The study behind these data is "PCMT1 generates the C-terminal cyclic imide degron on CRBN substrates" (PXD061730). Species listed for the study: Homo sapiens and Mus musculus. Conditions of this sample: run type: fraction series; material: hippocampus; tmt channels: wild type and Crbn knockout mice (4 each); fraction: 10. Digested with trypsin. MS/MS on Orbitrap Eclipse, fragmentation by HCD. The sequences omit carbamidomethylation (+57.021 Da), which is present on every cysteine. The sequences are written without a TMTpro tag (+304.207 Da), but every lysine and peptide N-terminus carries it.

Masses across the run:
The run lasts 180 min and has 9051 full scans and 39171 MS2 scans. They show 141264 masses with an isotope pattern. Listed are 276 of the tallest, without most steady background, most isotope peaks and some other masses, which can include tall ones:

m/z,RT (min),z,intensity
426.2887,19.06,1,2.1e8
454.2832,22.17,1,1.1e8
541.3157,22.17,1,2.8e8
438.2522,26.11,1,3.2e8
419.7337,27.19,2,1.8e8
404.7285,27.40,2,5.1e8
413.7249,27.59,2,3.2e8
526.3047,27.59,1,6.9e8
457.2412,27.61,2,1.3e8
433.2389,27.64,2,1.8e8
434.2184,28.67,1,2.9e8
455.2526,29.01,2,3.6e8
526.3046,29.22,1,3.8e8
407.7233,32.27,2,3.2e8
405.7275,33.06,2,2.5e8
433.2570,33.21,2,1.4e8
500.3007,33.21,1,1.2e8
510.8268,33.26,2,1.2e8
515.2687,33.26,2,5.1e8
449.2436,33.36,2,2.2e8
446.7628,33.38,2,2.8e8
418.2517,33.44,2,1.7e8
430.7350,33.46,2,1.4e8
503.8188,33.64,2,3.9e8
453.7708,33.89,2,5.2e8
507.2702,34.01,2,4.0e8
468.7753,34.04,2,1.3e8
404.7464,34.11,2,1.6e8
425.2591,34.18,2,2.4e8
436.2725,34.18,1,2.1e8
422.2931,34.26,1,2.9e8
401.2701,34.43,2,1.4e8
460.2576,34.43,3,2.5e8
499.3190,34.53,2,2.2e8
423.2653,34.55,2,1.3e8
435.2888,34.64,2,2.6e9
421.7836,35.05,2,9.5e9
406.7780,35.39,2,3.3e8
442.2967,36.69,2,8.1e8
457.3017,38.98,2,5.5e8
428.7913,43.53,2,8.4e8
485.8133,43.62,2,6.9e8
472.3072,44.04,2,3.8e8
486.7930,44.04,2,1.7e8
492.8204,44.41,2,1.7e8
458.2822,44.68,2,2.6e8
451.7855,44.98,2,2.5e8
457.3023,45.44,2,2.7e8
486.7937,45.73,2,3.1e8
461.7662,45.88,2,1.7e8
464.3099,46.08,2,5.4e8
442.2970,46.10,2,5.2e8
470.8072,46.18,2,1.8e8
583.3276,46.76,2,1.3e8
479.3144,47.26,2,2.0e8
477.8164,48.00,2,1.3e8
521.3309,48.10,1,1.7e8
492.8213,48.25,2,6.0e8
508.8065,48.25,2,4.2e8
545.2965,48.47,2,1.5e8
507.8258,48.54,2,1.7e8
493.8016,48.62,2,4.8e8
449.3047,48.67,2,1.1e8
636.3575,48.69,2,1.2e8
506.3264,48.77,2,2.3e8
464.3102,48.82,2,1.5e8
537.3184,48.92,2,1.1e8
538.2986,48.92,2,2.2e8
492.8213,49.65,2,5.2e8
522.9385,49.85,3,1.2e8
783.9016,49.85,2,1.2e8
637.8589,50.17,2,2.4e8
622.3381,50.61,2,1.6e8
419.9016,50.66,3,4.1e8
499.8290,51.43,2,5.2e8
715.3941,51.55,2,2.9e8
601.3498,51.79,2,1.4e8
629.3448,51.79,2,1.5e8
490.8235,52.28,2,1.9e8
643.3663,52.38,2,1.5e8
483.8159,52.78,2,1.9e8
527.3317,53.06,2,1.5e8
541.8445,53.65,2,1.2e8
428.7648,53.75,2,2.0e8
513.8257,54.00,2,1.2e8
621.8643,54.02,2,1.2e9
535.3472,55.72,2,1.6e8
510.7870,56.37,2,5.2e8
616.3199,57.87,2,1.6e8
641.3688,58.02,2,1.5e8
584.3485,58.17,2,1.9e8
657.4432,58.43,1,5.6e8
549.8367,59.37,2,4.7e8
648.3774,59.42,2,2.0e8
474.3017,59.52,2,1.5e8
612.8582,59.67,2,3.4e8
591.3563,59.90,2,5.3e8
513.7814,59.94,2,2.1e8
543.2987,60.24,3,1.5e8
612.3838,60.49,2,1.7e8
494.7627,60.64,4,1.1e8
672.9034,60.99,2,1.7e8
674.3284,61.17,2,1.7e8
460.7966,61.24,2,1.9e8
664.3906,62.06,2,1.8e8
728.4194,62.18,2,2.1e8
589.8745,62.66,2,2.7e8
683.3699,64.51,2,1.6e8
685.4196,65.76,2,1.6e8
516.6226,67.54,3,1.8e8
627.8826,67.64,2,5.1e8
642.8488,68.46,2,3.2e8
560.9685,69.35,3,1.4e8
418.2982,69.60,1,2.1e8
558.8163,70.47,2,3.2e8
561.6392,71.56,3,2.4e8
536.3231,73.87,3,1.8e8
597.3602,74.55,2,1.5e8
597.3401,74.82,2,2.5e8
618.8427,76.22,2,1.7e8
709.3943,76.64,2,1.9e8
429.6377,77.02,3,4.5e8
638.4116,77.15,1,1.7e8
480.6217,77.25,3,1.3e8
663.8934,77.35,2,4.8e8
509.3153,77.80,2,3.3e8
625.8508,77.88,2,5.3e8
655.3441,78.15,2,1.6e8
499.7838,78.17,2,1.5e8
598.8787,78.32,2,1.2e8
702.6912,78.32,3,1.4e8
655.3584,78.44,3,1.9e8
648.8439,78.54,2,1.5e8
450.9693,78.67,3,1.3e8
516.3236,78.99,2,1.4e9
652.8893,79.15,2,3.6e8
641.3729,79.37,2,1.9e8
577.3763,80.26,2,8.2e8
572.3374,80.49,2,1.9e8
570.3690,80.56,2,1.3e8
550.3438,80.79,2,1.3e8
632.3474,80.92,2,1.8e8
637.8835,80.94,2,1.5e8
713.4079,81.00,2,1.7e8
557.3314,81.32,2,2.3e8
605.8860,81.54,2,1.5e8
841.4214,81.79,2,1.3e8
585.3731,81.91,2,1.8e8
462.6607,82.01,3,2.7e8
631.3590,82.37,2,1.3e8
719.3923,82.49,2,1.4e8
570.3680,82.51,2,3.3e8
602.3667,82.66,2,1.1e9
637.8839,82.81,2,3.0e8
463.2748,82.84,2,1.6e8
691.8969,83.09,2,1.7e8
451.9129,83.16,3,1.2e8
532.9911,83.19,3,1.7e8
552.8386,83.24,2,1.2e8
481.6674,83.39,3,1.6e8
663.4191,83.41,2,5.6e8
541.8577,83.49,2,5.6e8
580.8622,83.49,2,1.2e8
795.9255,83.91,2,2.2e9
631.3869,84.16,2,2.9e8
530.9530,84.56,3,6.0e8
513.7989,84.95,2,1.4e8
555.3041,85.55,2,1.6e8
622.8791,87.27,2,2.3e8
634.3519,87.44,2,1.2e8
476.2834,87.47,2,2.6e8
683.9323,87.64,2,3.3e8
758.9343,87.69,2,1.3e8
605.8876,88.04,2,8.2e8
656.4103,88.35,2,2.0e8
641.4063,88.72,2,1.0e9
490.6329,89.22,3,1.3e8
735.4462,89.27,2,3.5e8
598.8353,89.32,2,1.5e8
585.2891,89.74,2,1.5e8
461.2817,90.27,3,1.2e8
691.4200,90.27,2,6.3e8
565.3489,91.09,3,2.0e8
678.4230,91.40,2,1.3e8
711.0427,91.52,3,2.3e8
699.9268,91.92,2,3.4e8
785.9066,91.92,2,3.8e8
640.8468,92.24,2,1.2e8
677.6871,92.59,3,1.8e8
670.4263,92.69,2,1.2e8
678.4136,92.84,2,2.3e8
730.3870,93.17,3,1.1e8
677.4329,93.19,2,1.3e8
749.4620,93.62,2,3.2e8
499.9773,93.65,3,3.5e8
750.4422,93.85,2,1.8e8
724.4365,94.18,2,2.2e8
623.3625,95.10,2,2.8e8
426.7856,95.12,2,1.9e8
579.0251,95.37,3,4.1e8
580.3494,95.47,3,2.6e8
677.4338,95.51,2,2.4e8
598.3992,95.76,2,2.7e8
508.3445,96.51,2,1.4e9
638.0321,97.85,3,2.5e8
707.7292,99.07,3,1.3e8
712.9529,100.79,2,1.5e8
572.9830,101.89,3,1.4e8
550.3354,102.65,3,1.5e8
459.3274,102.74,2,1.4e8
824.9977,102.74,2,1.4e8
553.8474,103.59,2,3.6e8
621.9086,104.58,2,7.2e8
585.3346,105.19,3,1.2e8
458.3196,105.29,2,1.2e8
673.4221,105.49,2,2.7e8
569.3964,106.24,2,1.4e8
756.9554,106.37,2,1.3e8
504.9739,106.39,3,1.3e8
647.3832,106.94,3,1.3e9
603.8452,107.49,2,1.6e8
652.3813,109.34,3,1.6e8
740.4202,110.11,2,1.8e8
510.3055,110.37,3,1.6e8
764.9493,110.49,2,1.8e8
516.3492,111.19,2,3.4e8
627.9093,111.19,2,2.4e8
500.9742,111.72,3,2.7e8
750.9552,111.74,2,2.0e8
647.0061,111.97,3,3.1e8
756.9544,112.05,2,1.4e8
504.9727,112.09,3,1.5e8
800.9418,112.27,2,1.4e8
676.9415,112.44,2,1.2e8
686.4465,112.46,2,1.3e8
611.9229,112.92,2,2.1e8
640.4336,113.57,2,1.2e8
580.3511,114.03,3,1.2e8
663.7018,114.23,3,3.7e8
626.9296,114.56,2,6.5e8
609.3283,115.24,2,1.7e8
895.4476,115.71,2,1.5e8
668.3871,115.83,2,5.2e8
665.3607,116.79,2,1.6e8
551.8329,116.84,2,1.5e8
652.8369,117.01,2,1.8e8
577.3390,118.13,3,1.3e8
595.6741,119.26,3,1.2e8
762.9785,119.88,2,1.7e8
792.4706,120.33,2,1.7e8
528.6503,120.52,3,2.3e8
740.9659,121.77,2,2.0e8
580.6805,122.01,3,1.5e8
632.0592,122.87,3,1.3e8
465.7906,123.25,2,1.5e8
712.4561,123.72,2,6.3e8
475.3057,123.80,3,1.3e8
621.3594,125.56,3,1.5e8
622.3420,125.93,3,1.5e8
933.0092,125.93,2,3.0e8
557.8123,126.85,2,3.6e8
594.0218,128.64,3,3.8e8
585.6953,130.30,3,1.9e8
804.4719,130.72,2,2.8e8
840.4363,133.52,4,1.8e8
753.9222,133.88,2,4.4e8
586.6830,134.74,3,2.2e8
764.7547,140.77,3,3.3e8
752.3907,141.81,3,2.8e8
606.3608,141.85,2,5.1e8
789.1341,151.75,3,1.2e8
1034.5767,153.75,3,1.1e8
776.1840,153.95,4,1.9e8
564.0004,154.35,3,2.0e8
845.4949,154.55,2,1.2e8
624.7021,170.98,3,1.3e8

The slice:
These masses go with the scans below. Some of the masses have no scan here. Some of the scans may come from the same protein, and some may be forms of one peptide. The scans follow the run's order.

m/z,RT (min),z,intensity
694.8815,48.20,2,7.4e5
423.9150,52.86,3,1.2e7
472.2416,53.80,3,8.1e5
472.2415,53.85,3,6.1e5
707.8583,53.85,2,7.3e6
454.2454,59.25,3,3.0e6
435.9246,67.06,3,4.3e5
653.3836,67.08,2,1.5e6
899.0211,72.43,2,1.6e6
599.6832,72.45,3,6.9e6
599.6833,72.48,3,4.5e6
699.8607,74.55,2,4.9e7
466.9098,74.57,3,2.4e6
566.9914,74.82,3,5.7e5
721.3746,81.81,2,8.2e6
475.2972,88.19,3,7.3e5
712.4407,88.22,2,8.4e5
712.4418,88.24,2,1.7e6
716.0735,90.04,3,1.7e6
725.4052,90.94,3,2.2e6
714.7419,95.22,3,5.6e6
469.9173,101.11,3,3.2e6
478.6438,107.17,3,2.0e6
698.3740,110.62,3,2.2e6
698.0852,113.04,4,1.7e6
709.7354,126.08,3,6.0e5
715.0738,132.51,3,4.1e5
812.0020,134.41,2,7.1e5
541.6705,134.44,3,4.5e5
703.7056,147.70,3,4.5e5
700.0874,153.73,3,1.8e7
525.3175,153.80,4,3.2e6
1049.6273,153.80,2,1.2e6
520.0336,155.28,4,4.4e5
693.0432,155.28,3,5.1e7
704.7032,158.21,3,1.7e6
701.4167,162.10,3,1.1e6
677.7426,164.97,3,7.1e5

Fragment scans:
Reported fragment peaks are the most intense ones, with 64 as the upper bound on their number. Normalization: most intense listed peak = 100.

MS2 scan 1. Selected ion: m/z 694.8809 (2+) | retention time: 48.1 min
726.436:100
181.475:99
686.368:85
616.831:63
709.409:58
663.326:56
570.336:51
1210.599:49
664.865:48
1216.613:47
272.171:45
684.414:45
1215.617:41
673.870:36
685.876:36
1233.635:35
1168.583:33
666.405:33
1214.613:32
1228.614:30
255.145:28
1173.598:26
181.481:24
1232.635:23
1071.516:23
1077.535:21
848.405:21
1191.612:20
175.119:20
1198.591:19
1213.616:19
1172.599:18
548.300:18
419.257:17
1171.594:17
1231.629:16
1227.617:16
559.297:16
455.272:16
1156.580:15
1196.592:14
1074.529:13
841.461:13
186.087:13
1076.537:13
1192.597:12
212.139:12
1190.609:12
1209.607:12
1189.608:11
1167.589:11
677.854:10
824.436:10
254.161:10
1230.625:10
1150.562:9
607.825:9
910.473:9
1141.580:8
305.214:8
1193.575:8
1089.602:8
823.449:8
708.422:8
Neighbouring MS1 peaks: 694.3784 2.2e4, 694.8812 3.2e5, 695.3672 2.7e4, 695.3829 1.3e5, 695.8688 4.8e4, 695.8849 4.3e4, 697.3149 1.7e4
Peptide: NEDGQLRPR
Confidence in the match: 99%
Fragment ions: y6 726.436 | prec-NH3++ 686.368 | y6-NH3 709.409 | b3 663.326 | y2 272.171 | prec-H2O++ 685.876 | y2-NH3 255.145 | b5 848.405 | y1 175.119 | b2 548.300 | b1 419.257 | b7++ 559.297 | int(GQLR) 455.272 | y7 841.461 | y7-NH3 824.436 | y2-H2O 254.161 | b8++ 607.825 | intact tag 305.214 | y7-H2O 823.449

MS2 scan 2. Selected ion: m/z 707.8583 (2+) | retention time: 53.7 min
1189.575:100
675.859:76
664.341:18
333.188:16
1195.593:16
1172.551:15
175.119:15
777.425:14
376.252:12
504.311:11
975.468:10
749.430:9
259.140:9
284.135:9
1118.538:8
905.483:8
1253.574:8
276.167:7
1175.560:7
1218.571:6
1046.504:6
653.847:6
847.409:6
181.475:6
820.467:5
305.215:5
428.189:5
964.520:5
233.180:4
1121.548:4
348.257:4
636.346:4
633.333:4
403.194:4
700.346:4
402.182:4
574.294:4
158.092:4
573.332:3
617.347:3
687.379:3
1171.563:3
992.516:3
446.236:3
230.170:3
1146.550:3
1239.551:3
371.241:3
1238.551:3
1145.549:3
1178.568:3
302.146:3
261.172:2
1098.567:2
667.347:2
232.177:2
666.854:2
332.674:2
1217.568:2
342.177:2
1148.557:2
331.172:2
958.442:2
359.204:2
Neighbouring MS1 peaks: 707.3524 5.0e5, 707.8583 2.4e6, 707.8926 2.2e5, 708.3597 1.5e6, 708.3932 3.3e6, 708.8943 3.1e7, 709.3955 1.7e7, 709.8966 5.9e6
Peptide: AQCIQSM[+15.9949]TR
Confidence in the match: 99%
Fragment ions: prec-CH4SO++ 675.859 | b3 664.341 | y1 175.119 | b4 777.425 | b1 376.252 | b2 504.311 | y8-CH4SO 975.468 | a4 749.430 | y2-NH3 259.140 | b5 905.483 | y2 276.167 | y7-CH4SO 847.409 | intact tag 305.215 | a6 964.520 | b7-H2O 1121.548 | a1 348.257 | a3 636.346 | int(QCI) 402.182 | y5-CH4SO 574.294 | y1-NH3 158.092 | y6-CH4SO 687.379 | b6 992.516 | y4-CH4SO 446.236 | y3-CH4SO 359.204

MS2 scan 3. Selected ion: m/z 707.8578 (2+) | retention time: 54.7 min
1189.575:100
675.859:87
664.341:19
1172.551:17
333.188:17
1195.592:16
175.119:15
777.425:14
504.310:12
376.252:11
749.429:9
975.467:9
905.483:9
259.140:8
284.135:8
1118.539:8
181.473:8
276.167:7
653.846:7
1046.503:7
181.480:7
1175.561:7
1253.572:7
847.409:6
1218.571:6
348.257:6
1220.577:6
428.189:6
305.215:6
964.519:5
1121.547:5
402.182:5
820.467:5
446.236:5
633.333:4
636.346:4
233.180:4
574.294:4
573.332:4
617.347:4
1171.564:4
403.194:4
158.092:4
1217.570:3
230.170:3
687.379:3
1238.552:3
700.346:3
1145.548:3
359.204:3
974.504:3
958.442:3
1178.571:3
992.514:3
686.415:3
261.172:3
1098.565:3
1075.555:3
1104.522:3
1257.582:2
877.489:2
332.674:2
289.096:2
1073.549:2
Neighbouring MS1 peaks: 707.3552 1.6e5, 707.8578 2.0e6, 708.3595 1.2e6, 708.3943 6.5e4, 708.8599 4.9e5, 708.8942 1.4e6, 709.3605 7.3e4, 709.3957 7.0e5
The same precursor as scan 2. Recurring here: that scan's b1, b2, b3, b4, b5, b6, y1 and y2.
Peptide: AQCIQSM[+15.9949]TR
Confidence in the match: 99%
Fragment ions: prec-CH4SO++ 675.859 | b3 664.341 | y1 175.119 | b4 777.425 | b2 504.310 | b1 376.252 | a4 749.429 | y8-CH4SO 975.467 | b5 905.483 | y2-NH3 259.140 | y2 276.167 | y7-CH4SO 847.409 | a1 348.257 | intact tag 305.215 | a6 964.519 | b7-H2O 1121.547 | int(QCI) 402.182 | y4-CH4SO 446.236 | a3 636.346 | y5-CH4SO 574.294 | y1-NH3 158.092 | y6-CH4SO 687.379 | y3-CH4SO 359.204 | b6-H2O 974.504 | b6 992.514 | b7-CH4SO 1075.555 | a5 877.489

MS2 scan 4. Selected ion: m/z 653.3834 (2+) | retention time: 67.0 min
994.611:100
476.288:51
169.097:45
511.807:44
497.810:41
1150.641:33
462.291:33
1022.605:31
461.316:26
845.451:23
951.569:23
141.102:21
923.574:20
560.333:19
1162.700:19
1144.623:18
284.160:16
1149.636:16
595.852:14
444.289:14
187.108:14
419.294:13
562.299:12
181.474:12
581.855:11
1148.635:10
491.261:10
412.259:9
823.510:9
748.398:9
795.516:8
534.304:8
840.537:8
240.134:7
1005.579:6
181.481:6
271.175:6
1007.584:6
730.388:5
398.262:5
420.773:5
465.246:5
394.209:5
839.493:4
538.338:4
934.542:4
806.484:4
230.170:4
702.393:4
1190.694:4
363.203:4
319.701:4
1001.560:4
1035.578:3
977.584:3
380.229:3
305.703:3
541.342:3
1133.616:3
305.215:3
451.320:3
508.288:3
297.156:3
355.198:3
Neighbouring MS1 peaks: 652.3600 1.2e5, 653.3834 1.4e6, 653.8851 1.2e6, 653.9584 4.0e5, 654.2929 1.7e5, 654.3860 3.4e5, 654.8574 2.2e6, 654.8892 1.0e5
Peptide: RPPPAQAPAP
Confidence in the match: 99%
Fragment ions: a7 994.611 | b6++ 476.288 | y2-H2O 169.097 | b7++ 511.807 | b7 1022.605 | b1 461.316 | y9 845.451 | b6 951.569 | a6 923.574 | b8++ 560.333 | a9 1162.700 | y3 284.160 | b9++ 595.852 | y2 187.108 | int(PPPAQA) 562.299 | int(PPPAQ) 491.261 | b5++ 412.259 | b5 823.510 | y8 748.398 | a5 795.516 | int(APA) 240.134 | b7-NH3 1005.579 | int(PPAQA) 465.246 | int(PPAQ) 394.209 | b6-NH3 934.542 | b5-NH3 806.484 | b9 1190.694 | int(PPPA) 363.203 | b2-NH3 541.342 | intact tag 305.215 | int(PAQ) 297.156 | y4 355.198

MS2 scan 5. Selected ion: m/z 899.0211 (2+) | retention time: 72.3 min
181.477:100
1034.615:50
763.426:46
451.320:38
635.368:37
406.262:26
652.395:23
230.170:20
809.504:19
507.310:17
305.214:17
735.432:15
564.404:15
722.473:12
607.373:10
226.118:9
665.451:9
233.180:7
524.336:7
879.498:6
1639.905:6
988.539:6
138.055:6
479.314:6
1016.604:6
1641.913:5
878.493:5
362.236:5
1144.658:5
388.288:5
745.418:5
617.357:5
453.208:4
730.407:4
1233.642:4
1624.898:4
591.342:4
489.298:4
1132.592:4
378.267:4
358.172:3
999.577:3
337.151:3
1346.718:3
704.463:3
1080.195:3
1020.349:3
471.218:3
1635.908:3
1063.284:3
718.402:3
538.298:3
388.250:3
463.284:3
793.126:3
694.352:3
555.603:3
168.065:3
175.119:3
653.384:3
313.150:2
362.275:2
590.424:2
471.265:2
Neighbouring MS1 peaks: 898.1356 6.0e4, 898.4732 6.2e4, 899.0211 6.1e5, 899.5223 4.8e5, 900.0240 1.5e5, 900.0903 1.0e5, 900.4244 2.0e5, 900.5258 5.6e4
Peptide: TTQQPQSGTLK
Confidence in the match: 99%
Fragment ions: y7 1034.615 | b4 763.426 | y1 451.320 | b3 635.368 | b1 406.262 | y5 809.504 | b2 507.310 | intact tag 305.214 | a4 735.432 | y2 564.404 | y4 722.473 | a3 607.373 | int(QP) 226.118 | y3 665.451 | b6 988.539 | a2 479.314 | y7-H2O 1016.604 | y8-H2O 1144.658 | b4-H2O 745.418 | b3-H2O 617.357 | b9 1233.642 | b2-H2O 489.298 | b8 1132.592 | a1 378.267 | int(TQQ) 358.172 | b10 1346.718 | y4-H2O 704.463 | int(PQSGT) 471.218 | int(PQS) 313.150

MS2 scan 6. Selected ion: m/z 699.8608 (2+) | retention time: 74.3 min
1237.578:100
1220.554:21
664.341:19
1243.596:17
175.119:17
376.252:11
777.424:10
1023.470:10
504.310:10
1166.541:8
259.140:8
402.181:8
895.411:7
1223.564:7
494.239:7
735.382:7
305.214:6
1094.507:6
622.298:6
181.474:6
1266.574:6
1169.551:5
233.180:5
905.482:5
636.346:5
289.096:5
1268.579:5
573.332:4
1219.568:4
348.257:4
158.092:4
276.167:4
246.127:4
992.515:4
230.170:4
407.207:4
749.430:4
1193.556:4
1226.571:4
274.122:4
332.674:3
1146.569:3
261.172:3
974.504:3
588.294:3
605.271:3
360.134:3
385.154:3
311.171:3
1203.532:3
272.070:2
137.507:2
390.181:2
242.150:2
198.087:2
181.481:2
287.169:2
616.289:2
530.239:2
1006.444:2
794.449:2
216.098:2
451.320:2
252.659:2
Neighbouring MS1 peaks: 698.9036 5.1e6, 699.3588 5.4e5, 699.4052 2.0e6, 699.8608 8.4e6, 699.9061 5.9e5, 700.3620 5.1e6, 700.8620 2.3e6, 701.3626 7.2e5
Compared with scan 3, this peptide measures about 15.99 Da lighter. Shared peaks include scan 3's b1, b2, b3, b4, b5, b6, y1 and y2.
Peptide: AQCIQSMTR
Confidence in the match: 99%
Fragment ions: b3 664.341 | y1 175.119 | b1 376.252 | b4 777.424 | y8 1023.470 | b2 504.310 | y2-NH3 259.140 | int(QCI) 402.181 | y7 895.411 | y4 494.239 | y6 735.382 | intact tag 305.214 | y5 622.298 | b5 905.482 | a3 636.346 | a1 348.257 | y1-NH3 158.092 | y2 276.167 | b6 992.515 | y3 407.207 | a4 749.430 | b6-H2O 974.504 | y5-NH3 605.271 | y3-NH3 390.181 | int(QCIQ) 530.239 | y8-NH3 1006.444

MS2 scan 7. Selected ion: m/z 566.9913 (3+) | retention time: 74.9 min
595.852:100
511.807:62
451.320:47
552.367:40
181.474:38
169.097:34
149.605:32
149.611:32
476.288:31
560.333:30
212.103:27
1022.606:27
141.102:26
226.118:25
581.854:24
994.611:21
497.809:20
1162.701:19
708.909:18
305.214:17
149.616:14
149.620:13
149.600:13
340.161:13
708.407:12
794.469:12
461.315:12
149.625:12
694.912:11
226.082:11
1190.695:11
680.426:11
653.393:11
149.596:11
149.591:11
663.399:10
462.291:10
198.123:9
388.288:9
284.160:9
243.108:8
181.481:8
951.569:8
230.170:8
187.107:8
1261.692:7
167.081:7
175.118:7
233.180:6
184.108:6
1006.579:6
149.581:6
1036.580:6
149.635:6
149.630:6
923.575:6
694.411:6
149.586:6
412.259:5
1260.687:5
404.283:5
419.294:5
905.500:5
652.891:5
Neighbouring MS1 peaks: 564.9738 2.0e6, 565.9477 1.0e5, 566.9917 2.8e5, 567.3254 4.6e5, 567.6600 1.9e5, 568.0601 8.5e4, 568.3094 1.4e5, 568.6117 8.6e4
Against scan 4, this peptide measures about 393.20 Da heavier. Shared peaks include scan 4's b6++, b7, b7++, b8++, b9, b9++, y2 and y3.
Peptide: RPPPAQAPAPQPAP
Confidence in the match: 99%
Fragment ions: b9++ 595.852 | b7++ 511.807 | y2-H2O 169.097 | b6++ 476.288 | b8++ 560.333 | b7 1022.606 | a7 994.611 | a9 1162.701 | b11++ M+1 708.909 | intact tag 305.214 | b11++ 708.407 | b1 461.315 | b9 1190.695 | y3 284.160 | b6 951.569 | y2 187.107 | a6 923.575 | b5++ 412.259

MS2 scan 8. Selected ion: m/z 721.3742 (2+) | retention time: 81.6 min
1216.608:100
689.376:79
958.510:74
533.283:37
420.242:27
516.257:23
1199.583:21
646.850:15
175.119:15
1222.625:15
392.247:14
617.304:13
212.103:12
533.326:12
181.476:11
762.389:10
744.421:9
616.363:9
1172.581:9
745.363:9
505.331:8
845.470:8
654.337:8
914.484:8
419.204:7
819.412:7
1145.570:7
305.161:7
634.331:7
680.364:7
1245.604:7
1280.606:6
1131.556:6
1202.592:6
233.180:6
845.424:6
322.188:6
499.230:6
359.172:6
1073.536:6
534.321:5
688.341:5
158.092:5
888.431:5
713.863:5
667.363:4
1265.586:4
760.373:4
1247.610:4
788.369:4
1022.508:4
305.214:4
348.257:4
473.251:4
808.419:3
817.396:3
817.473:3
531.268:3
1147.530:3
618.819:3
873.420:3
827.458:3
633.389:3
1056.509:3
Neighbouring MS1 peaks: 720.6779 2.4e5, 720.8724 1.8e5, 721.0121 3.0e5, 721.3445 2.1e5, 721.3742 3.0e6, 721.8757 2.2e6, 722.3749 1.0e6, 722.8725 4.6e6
Peptide: DLM[+15.9949]QTPNFR
Confidence in the match: 99%
Fragment ions: prec-CH4SO++ 689.376 | y8-CH4SO 958.510 | y4 533.283 | b1 420.242 | y4-NH3 516.257 | y1 175.119 | a1 392.247 | y5-NH3 617.304 | b2 533.326 | y6 762.389 | b4-CH4SO 744.421 | b3-CH4SO 616.363 | y6-NH3 745.363 | a2 505.331 | b5-CH4SO 845.470 | y3-NH3 419.204 | y2-NH3 305.161 | y5 634.331 | b3 680.364 | y7-CH4SO 845.424 | y2 322.188 | int(PNF) 359.172 | y1-NH3 158.092 | y8 1022.508 | intact tag 305.214 | b4 808.419

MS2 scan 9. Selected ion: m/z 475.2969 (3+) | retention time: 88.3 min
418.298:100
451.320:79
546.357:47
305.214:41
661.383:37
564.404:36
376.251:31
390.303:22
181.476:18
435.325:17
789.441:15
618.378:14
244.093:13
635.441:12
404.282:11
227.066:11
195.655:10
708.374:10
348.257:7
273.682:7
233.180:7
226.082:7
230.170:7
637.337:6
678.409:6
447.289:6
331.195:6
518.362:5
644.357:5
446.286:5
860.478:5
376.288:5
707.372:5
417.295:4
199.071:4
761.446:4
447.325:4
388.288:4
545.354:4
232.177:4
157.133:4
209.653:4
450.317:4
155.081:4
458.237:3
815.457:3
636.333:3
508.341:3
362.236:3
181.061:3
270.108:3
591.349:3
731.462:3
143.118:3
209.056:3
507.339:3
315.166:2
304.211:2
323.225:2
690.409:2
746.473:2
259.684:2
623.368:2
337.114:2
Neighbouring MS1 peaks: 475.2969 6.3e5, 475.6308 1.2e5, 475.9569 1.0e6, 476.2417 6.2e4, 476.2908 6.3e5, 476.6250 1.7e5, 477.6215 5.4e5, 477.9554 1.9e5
Peptide: LQDQALK
Confidence in the match: 99%
Fragment ions: b1 418.298 | y1 451.320 | b2 546.357 | intact tag 305.214 | b3 661.383 | y2 564.404 | a1 390.303 | b4 789.441 | int(QD) 244.093 | y3 635.441 | a2 518.362 | b3-NH3 644.357 | b5 860.478 | a4 761.446 | y4-NH3 746.473

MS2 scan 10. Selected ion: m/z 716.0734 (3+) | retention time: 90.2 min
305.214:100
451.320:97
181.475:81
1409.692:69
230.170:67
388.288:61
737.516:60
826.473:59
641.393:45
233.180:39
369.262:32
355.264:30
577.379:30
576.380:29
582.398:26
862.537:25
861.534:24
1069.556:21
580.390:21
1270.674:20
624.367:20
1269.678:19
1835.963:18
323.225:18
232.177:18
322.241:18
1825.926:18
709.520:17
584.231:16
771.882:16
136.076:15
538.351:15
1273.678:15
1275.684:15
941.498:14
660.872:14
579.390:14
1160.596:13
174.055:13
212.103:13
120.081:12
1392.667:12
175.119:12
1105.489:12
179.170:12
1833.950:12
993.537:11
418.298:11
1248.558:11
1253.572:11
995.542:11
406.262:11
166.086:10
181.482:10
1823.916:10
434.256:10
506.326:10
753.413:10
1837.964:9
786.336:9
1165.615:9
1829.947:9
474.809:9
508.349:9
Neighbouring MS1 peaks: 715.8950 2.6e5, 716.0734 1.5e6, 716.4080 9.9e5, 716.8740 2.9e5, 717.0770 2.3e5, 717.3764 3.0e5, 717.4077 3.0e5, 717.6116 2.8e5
Peptide: KPNEGADGQW[+3.9949]K
Confidence in the match: 90%
Fragment ions: intact tag 305.214 | y1 451.320 | y10 1409.692 | b1 737.516 | y4 826.473 | y2 641.393 | b1++ 369.262 | y7 1069.556 | y2-NH3 624.367 | a1 709.520 | int(PNEGAD) 584.231 | y5 941.498 | b7++ 660.872 | y10-NH3 1392.667 | b9++ 753.413 | b3++ 474.809

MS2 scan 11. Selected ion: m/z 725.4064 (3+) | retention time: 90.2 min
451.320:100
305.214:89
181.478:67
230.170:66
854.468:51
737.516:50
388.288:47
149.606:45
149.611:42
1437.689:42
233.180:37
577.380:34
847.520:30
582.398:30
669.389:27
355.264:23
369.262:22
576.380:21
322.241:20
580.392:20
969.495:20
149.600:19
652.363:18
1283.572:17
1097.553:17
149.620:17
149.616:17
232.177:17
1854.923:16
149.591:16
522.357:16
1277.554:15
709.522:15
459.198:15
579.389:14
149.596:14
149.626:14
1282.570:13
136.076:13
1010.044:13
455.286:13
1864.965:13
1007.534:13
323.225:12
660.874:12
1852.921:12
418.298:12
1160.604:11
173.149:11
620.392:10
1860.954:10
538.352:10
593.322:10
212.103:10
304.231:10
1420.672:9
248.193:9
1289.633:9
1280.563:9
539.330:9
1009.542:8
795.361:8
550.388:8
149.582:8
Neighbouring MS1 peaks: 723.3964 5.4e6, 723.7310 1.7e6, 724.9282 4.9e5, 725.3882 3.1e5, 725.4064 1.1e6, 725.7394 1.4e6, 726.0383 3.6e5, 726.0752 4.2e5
Relative to scan 10, the neutral mass is about 28.00 Da heavier. Shared peaks include that scan's b1, b1++, b7++ and y1. Shifted by that mass: scan 10's y2 to 669.389, y4 to 854.468, y5 to 969.495, y7 to 1097.553, y10 to 1437.689.
Peptide: KPNEGADGQW[+31.9898]K
Confidence in the match: 90%
Fragment ions: y1 451.320 | intact tag 305.214 | y4 854.468 | b1 737.516 | y10 1437.689 | y2 669.389 | b1++ 369.262 | y5 969.495 | y2-NH3 652.363 | y7 1097.553 | a1 709.522 | b7++ 660.874 | y10-NH3 1420.672 | b4++ 539.330

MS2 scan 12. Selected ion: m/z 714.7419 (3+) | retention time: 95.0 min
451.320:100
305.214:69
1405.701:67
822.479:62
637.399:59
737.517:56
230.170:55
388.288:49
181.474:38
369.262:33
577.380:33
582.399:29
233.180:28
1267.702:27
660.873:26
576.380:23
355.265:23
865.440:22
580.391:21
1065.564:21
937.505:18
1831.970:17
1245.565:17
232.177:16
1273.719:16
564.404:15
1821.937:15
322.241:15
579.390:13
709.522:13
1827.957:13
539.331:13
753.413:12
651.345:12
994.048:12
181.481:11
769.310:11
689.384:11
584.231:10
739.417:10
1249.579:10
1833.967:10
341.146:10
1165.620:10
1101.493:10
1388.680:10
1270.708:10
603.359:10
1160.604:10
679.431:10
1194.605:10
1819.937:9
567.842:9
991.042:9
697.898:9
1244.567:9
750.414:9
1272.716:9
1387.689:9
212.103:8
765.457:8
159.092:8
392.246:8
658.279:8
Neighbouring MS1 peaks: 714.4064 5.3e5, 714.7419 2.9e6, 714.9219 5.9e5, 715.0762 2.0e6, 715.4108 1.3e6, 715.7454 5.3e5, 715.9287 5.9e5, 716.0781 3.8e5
Against scan 10, this peptide measures about 3.99 Da lighter. Recurring here: that scan's b1, b1++, b7++, b9++ and y1. Moved by the same mass: that scan's y2 to 637.399, y4 to 822.479, y5 to 937.505, y7 to 1065.564, y10 to 1405.701.
Peptide: KPNEGADGQWK
Confidence in the match: 99%
Fragment ions: y1 451.320 | intact tag 305.214 | y10 1405.701 | y4 822.479 | y2 637.399 | b1 737.517 | b1++ 369.262 | b7++ 660.873 | y7 1065.564 | y5 937.505 | a1 709.522 | b4++ 539.331 | b9++ 753.413 | b8++ 689.384 | int(PNEGAD) 584.231 | int(PNE) 341.146 | y10-NH3 1388.680 | b6++ 603.359 | y8 1194.605 | b5++ 567.842 | y10-H2O 1387.689 | int(PN) 212.103 | y3 765.457 | Imm-W 159.092

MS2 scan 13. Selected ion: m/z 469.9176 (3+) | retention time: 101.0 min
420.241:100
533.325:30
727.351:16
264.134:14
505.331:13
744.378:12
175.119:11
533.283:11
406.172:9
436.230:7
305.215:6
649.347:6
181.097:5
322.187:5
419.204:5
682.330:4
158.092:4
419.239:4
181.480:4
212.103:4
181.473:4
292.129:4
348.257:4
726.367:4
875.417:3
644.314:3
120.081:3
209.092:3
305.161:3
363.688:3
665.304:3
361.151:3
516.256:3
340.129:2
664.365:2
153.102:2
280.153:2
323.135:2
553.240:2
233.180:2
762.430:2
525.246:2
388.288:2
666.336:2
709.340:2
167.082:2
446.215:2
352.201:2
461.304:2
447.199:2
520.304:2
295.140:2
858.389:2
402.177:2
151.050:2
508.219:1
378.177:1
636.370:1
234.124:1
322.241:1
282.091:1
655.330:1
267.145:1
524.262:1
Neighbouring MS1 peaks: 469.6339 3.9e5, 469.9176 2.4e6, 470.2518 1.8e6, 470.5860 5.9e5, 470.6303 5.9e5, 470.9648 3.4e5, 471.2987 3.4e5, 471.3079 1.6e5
Relative to scan 8, the neutral mass is about 34.00 Da lighter. Recurring here: that scan's b1, b2, y1, y2 and y4.
Peptide: DLMQT[-18.0106]PNFR
Confidence in the match: 90%
Fragment ions: b1 420.241 | b2 533.325 | y6-NH3 727.351 | a2 505.331 | y6 744.378 | y1 175.119 | y4 533.283 | y3 436.230 | intact tag 305.215 | int(T[-18.0106]P) 181.097 | y2 322.187 | y3-NH3 419.204 | y1-NH3 158.092 | int(QT[-18.0106]) 212.103 | y6-H2O 726.367 | y7 875.417 | Imm-F 120.081 | y2-NH3 305.161 | y6-H2O++ 363.688 | y4-NH3 516.256 | b3 664.365 | int(T[-18.0106]P-CO) 153.102 | int(T[-18.0106]PN) 295.140 | y7-NH3 858.389 | a3 636.370 | y4++ 267.145

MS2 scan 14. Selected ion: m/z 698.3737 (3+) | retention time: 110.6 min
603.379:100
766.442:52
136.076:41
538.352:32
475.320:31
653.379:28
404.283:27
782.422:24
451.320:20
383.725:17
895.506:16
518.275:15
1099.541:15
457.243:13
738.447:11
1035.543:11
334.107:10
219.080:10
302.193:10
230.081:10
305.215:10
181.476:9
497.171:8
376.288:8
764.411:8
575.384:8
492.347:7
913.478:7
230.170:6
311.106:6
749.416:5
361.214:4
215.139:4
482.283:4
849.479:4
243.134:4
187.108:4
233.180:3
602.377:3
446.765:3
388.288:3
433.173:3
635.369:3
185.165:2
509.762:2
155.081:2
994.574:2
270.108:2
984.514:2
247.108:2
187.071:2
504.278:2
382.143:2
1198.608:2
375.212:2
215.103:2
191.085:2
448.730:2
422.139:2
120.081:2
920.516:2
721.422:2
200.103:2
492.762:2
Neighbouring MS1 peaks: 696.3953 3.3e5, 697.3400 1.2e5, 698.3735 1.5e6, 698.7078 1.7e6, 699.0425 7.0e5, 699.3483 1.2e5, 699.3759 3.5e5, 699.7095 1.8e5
Peptide: VAQYM[+15.9949]ADVLEDSK
Confidence in the match: 99%
Fragment ions: b3 603.379 | b4 766.442 | Imm-Y 136.076 | y2 538.352 | b2 475.320 | y3 653.379 | b1 404.283 | y4 782.422 | y1 451.320 | y5 895.506 | b7 1099.541 | a4 738.447 | b7-CH4SO 1035.543 | int(M[+15.9949]AD) 334.107 | int(M[+15.9949]A) 219.080 | intact tag 305.215 | int(YM[+15.9949]AD) 497.171 | a1 376.288 | y4-H2O 764.411 | a3 575.384 | b5 913.478 | int(YM[+15.9949]) 311.106 | b4-NH3 749.416 | int(LE-CO) 215.139 | b5-CH4SO 849.479 | int(LE) 243.134 | int(DV-CO) 187.108 | int(M[+15.9949]ADV) 433.173 | y3-H2O 635.369 | y6 994.574 | b6 984.514 | int(AD) 187.071 | int(YM[+15.9949]A) 382.143 | b8 1198.608 | int(DV) 215.103 | int(M[+15.9949]A-CO) 191.085 | b6-CH4SO 920.516 | int(AQ) 200.103

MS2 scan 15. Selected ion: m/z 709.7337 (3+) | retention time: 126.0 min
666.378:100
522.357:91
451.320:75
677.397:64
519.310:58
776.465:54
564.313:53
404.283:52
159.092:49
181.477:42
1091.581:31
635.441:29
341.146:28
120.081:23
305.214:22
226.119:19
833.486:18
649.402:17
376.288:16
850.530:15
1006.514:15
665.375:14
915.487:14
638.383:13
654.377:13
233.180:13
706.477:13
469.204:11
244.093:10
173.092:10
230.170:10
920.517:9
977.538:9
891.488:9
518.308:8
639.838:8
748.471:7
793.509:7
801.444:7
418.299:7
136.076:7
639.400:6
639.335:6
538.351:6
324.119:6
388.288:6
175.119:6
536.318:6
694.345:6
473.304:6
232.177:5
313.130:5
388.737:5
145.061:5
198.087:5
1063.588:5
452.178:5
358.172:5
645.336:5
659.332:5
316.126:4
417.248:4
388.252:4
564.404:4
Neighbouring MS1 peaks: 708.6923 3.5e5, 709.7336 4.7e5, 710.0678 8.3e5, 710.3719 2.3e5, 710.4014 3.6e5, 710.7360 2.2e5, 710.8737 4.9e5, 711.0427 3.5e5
Peptide: VCIVGSGNWGSAIAK
Confidence in the match: 99%
Fragment ions: y2 522.357 | y1 451.320 | b3 677.397 | b4 776.465 | b2 564.313 | b1 404.283 | Imm-W 159.092 | b8 1091.581 | y3 635.441 | intact tag 305.214 | b5 833.486 | a3 649.402 | a1 376.288 | y6 850.530 | y4 706.477 | b6 920.517 | b7 977.538 | a4 748.471 | y5 793.509 | a2 536.318 | int(GS) 145.061 | a8 1063.588 | int(GSGN) 316.126 | y5-H2O++ 388.252

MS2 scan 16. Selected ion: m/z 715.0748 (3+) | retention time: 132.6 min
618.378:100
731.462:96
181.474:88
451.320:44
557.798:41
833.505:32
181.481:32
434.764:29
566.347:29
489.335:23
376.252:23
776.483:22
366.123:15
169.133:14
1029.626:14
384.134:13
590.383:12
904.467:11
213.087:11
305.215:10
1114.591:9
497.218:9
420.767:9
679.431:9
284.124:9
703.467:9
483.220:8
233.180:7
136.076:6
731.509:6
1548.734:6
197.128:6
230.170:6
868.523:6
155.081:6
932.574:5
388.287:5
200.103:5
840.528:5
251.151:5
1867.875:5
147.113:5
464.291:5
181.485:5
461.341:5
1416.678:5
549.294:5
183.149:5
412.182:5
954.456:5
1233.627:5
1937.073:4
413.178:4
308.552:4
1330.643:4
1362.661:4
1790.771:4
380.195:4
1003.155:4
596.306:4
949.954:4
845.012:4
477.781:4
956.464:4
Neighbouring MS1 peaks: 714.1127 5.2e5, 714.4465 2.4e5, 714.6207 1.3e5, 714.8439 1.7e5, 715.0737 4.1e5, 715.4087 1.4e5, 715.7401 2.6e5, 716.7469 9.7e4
Peptide: ALELHMDPVGPLDK
Confidence in the match: 99%
Fragment ions: b3 618.378 | b4 731.462 | y1 451.320 | b7++ 557.798 | y5 833.505 | b5++ 434.764 | y2 566.347 | b2 489.335 | b1 376.252 | y4 776.483 | int(PV-CO) 169.133 | y7 1029.626 | int(HMD) 384.134 | a3 590.383 | int(DP) 213.087 | intact tag 305.215 | b7 1114.591 | int(LHMD) 497.218 | y3 679.431 | a4 703.467 | int(PV) 197.128 | b5 868.523 | int(GP) 155.081 | y6 932.574 | a5 840.528 | int(LH) 251.151 | a2 461.341 | int(ELH) 380.195

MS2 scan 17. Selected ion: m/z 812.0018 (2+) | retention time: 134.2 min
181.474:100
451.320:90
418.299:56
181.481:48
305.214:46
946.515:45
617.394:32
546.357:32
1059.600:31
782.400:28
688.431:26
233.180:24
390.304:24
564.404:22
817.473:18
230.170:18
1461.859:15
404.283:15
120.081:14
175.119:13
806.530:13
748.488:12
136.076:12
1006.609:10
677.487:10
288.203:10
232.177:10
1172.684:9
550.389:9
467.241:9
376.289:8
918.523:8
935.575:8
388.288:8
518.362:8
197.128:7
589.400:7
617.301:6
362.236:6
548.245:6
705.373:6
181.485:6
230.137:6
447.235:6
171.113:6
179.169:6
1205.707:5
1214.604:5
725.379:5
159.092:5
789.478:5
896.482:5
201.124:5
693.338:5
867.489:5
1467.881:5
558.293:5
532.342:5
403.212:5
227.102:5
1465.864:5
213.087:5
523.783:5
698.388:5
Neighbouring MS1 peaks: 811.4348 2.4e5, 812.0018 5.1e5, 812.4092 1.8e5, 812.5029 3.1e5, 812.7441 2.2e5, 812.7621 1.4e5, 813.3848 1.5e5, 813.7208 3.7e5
Peptide: LQAAEELLK
Confidence in the match: 99%
Fragment ions: y1 451.320 | b1 418.299 | intact tag 305.214 | b6 946.515 | b3 617.394 | b2 546.357 | b7 1059.600 | b4 688.431 | a1 390.304 | y2 564.404 | b5 817.473 | y4 806.530 | y6 1006.609 | y3 677.487 | b8 1172.684 | a6 918.523 | y5 935.575 | a2 518.362 | a3 589.400 | y8 1205.707 | a5 789.478

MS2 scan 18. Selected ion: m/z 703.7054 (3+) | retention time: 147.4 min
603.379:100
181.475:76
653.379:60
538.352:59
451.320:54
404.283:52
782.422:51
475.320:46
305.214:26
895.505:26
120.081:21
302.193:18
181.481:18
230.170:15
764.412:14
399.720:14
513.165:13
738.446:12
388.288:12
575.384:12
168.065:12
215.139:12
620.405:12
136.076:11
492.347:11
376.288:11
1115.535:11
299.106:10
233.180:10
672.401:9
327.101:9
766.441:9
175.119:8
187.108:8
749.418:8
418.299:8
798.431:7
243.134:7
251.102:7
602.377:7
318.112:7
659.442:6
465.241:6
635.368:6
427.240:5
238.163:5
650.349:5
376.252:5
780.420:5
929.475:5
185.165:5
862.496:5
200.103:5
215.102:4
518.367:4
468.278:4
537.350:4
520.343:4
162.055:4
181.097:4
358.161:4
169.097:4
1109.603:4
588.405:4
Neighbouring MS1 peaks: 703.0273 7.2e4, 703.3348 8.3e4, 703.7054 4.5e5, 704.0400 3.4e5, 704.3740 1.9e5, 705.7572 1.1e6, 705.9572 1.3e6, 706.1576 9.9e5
Compared with scan 14, the neutral mass is about 16.00 Da heavier. Recurring here: that scan's b2, b3, b4, y1, y2, y3, y4 and y5. Shifted by that mass: scan 14's b5 to 929.475, b7 to 1115.535.
Peptide: VAQYM[+31.9898]ADVLEDSK
Confidence in the match: 80%
Fragment ions: b3 603.379 | y3 653.379 | y2 538.352 | y1 451.320 | b1 404.283 | y4 782.422 | b2 475.320 | intact tag 305.214 | y5 895.505 | y4-H2O 764.412 | int(YM[+31.9898]AD) 513.165 | a4 738.446 | a3 575.384 | int(LE-CO) 215.139 | Imm-Y 136.076 | a1 376.288 | b7 1115.535 | int(YM[+31.9898]-CO) 299.106 | int(YM[+31.9898]) 327.101 | b4 766.441 | int(DV-CO) 187.108 | b4-NH3 749.418 | int(LE) 243.134 | y3-H2O 635.368 | b5 929.475 | int(AQ) 200.103 | int(DV) 215.102 | y2-H2O 520.343 | int(LED) 358.161 | y7 1109.603

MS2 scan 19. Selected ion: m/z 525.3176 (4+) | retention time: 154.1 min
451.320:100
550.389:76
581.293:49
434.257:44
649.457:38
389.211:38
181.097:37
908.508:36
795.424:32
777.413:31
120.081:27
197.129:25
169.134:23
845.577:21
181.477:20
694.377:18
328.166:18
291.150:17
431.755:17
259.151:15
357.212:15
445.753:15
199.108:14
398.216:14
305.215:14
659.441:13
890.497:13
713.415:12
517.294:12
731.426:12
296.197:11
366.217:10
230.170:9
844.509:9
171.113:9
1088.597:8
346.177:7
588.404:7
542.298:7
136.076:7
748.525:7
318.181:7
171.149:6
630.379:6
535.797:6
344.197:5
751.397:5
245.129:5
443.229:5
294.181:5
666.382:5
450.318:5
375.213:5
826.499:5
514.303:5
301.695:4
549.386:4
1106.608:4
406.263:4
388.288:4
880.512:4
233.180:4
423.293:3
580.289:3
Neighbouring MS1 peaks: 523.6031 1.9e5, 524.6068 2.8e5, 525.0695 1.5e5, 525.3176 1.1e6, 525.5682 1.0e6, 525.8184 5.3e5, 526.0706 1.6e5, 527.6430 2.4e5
Peptide: EM[+15.9949]LTLPTFPVVVK
Confidence in the match: 99%
Fragment ions: y1 451.320 | y2 550.389 | b2 581.293 | b1 434.257 | y3 649.457 | int(PT-H2O) 181.097 | b5 908.508 | b4 795.424 | b4-H2O 777.413 | Imm-F 120.081 | int(PV) 197.129 | int(PV-CO) 169.134 | y5 845.577 | b3 694.377 | int(PTF-H2O) 328.166 | int(PT) 199.108 | intact tag 305.215 | b5-H2O 890.497 | b2-CH4SO 517.294 | b4-CH4SO 731.426 | int(PVV) 296.197 | b5-CH4SO 844.509 | int(PT-CO) 171.113 | b7-H2O 1088.597 | int(PTF) 346.177 | int(PTFPV) 542.298 | y4 748.525 | b3-CH4SO 630.379 | int(FPV) 344.197 | int(FP) 245.129 | int(PTFP) 443.229 | a3 666.382 | b7 1106.608 | a1 406.263 | a5 880.512 | y5++ 423.293

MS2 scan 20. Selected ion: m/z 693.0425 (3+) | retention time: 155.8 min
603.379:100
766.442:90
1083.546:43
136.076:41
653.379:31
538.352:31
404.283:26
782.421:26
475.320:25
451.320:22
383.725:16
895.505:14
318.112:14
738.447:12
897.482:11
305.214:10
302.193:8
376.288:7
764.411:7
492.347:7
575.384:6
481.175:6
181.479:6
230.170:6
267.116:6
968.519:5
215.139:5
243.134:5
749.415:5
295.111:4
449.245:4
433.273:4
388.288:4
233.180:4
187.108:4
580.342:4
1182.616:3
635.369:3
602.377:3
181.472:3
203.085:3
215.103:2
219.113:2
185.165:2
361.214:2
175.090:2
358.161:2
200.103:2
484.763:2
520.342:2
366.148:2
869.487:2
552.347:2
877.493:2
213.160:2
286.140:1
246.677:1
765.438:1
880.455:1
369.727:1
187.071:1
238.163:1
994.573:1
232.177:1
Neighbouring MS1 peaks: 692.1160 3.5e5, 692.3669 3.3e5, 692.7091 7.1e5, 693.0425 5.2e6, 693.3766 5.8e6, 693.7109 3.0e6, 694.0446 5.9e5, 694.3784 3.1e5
Relative to scan 14, this peptide measures about 15.99 Da lighter. The peaks in common include scan 14's b3, b4, y1, y2, y3, y4, y5 and y6. Moved by the same mass: that scan's b5 to 897.482, b6 to 968.519, b7 to 1083.546, b8 to 1182.616.
Peptide: VAQYMADVLEDSK
Confidence in the match: 99%
Fragment ions: b3 603.379 | b4 766.442 | b7 1083.546 | Imm-Y 136.076 | y3 653.379 | y2 538.352 | b1 404.283 | y4 782.421 | b2 475.320 | y1 451.320 | y5 895.505 | int(MAD) 318.112 | a4 738.447 | b5 897.482 | intact tag 305.214 | a1 376.288 | y4-H2O 764.411 | a3 575.384 | int(YMAD) 481.175 | int(YM-CO) 267.116 | b6 968.519 | int(LE-CO) 215.139 | int(LE) 243.134 | b4-NH3 749.415 | int(YM) 295.111 | int(DV-CO) 187.108 | b8 1182.616 | y3-H2O 635.369 | int(MA) 203.085 | int(DV) 215.103 | int(VL-CO) 185.165 | int(MA-CO) 175.090 | int(LED) 358.161 | int(AQ) 200.103 | y2-H2O 520.342 | int(YMA) 366.148 | a5 869.487 | y5-H2O 877.493 | int(VL) 213.160 | int(ADV) 286.140 | b5-NH3 880.455 | int(AD) 187.071 | y6 994.573

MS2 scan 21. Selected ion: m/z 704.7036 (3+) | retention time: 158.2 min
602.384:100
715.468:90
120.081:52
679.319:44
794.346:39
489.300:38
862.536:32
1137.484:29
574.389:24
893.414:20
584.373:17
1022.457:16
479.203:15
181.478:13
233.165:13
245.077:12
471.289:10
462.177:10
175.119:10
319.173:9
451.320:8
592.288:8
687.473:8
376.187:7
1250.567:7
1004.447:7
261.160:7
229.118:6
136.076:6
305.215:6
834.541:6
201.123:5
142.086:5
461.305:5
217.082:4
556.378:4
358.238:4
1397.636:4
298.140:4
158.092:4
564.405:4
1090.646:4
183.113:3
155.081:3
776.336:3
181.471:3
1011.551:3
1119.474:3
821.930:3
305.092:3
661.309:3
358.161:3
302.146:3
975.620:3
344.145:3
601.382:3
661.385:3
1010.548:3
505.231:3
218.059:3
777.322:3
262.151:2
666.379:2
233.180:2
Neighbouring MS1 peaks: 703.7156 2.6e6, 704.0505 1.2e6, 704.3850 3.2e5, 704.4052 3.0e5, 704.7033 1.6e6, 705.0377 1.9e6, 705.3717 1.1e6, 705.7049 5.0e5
Peptide: PSIIFIDEVDSLCGSR
Confidence in the match: 99%
Fragment ions: b3 602.384 | b4 715.468 | Imm-F 120.081 | y6 679.319 | y7 794.346 | b2 489.300 | b5 862.536 | y10 1137.484 | a3 574.389 | y8 893.414 | b3-H2O 584.373 | y9 1022.457 | y4 479.203 | int(IF-CO) 233.165 | int(DE) 245.077 | b2-H2O 471.289 | y4-NH3 462.177 | y1 175.119 | y3 319.173 | y5 592.288 | a4 687.473 | int(FID) 376.187 | y11 1250.567 | y9-H2O 1004.447 | int(IF) 261.160 | int(ID) 229.118 | intact tag 305.215 | a5 834.541 | int(SI) 201.123 | a2 461.305 | int(DE-CO) 217.082 | y12 1397.636 | y1-NH3 158.092 | b7 1090.646 | int(SI-H2O) 183.113 | y7-H2O 776.336 | y10-H2O 1119.474 | int(CGS) 305.092 | y6-H2O 661.309 | int(IDE) 358.161 | y3-NH3 302.146 | b6 975.620 | int(DEV) 344.145 | int(FIDE) 505.231 | int(CG) 218.059 | y7-NH3 777.322 | y2 262.151

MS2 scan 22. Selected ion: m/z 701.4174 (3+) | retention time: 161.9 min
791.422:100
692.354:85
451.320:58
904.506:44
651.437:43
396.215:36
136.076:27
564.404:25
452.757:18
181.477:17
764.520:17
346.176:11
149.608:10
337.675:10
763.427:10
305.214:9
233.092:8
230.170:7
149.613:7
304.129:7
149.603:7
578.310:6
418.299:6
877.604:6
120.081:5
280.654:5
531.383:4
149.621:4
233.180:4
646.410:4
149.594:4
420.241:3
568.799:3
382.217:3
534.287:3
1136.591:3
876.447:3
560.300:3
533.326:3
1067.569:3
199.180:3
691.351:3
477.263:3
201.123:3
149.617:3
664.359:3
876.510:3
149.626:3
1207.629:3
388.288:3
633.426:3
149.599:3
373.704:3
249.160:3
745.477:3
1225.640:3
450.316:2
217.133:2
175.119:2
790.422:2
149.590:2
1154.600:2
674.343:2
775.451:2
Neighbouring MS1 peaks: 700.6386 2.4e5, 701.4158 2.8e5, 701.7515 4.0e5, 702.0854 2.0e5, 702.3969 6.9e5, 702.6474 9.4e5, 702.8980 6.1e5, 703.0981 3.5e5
Peptide: DGTNVLYSALISLK
Confidence in the match: 99%
Fragment ions: b5 791.422 | b4 692.354 | y1 451.320 | b6 904.506 | y3 651.437 | Imm-Y 136.076 | y2 564.404 | y4 764.520 | a5 763.427 | intact tag 305.214 | b3 578.310 | y5 877.604 | b1 420.241 | b8-H2O 1136.591 | b3-H2O 560.300 | b7 1067.569 | b2 477.263 | int(IS) 201.123 | a4 664.359 | a6 876.510 | b9-H2O 1207.629 | y3-H2O 633.426 | b9 1225.640 | b8 1154.600 | b4-H2O 674.343

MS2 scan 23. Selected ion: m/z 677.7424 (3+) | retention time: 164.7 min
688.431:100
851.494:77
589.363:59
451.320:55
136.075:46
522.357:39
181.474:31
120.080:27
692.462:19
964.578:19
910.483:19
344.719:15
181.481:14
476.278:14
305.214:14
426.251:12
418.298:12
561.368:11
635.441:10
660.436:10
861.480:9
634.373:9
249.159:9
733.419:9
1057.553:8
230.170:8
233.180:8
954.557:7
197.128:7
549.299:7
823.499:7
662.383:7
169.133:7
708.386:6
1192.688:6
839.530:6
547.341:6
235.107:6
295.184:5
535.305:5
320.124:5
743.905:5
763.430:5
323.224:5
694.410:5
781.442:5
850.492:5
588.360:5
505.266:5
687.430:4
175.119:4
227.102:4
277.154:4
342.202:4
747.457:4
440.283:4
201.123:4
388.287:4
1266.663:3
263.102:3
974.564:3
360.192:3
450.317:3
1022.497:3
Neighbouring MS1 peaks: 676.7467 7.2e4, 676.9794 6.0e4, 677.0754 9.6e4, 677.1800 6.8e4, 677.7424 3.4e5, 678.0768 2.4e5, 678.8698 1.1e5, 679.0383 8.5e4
Peptide: GNLVYIIDFGLAK
Confidence in the match: 99%
Fragment ions: b4 688.431 | b5 851.494 | b3 589.363 | y1 451.320 | Imm-Y 136.075 | y2 522.357 | Imm-F 120.080 | y4 692.462 | b6 964.578 | b2 476.278 | intact tag 305.214 | a3 561.368 | y3 635.441 | a4 660.436 | int(YI-CO) 249.159 | y6 954.557 | a5 823.499 | b8 1192.688 | y5 839.530 | int(DF-CO) 235.107 | int(DFG) 320.124 | int(YIID) 505.266 | int(YI) 277.154 | int(IID) 342.202 | int(DF) 263.102

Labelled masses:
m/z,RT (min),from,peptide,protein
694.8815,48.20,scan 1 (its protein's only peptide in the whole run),NEDGQLRPR,Carmil2 (rests on one peptide)
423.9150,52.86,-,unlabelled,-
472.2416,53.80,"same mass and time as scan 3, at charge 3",AQCIQSM[+15.9949]TR,Septin4
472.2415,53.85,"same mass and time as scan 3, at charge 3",AQCIQSM[+15.9949]TR,Septin4
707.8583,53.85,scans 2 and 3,AQCIQSM[+15.9949]TR,Septin4
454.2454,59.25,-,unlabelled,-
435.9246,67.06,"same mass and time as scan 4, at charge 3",RPPPAQAPAP,Syn2
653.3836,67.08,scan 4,RPPPAQAPAP,Syn2
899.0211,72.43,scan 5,TTQQPQSGTLK,Syn2
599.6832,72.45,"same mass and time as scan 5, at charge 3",TTQQPQSGTLK,Syn2
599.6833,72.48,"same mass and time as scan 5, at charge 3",TTQQPQSGTLK,Syn2
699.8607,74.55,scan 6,AQCIQSMTR,Septin4
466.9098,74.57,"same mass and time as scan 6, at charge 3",AQCIQSMTR,Septin4
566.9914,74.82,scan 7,RPPPAQAPAPQPAP,Syn2
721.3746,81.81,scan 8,DLM[+15.9949]QTPNFR,Gpd1
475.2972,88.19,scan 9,LQDQALK,Septin4
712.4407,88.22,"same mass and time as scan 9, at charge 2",LQDQALK,Septin4
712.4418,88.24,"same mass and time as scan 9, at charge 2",LQDQALK,Septin4
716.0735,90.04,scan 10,KPNEGADGQW[+3.9949]K,Serbp1
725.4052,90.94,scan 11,KPNEGADGQW[+31.9898]K,Serbp1
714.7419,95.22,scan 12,KPNEGADGQWK,Serbp1
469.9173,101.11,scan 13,DLMQT[-18.0106]PNFR,Gpd1
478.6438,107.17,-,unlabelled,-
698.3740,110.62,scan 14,VAQYM[+15.9949]ADVLEDSK,Atp6v1c1
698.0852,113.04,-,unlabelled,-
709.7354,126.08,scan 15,VCIVGSGNWGSAIAK,Gpd1
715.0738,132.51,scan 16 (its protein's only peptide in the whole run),ALELHMDPVGPLDK,Tmem59l (rests on one peptide)
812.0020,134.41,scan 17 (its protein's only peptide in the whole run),LQAAEELLK,Lama1 (rests on one peptide)
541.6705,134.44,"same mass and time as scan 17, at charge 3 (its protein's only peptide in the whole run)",LQAAEELLK,Lama1 (rests on one peptide)
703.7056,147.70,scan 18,VAQYM[+31.9898]ADVLEDSK (uncertain),"Atp6v1c1, if the peptide is right"
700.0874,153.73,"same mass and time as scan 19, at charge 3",EM[+15.9949]LTLPTFPVVVK,Syn2
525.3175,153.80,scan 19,EM[+15.9949]LTLPTFPVVVK,Syn2
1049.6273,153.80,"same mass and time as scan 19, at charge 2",EM[+15.9949]LTLPTFPVVVK,Syn2
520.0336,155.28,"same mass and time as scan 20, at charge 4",VAQYMADVLEDSK,Atp6v1c1
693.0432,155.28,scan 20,VAQYMADVLEDSK,Atp6v1c1
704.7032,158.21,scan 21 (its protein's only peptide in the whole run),PSIIFIDEVDSLCGSR,Vps4a (rests on one peptide)
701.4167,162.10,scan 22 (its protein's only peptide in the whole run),DGTNVLYSALISLK,Dnajb5 (rests on one peptide)
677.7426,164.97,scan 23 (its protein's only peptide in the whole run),GNLVYIIDFGLAK,Csnk1d (or a close relative) (rests on one peptide)

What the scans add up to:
- Scans 2, 3, 6 and 9: 2 peptides of Septin-4 (Septin4, P28661). These scans cover residues 333-339 and 409-417 of its 478 residues.
- Scans 4, 5, 7 and 19: 4 peptides of Synapsin-2 (Syn2, Q64332). These scans cover residues 59-72, 258-270 and 432-442 of its 586 residues.
- Scans 8, 13 and 15: 2 peptides of Glycerol-3-phosphate dehydrogenase [NAD(+)], cytoplasmic (Gpd1, P13707). These scans cover residues 6-20 and 179-187 of its 349 residues.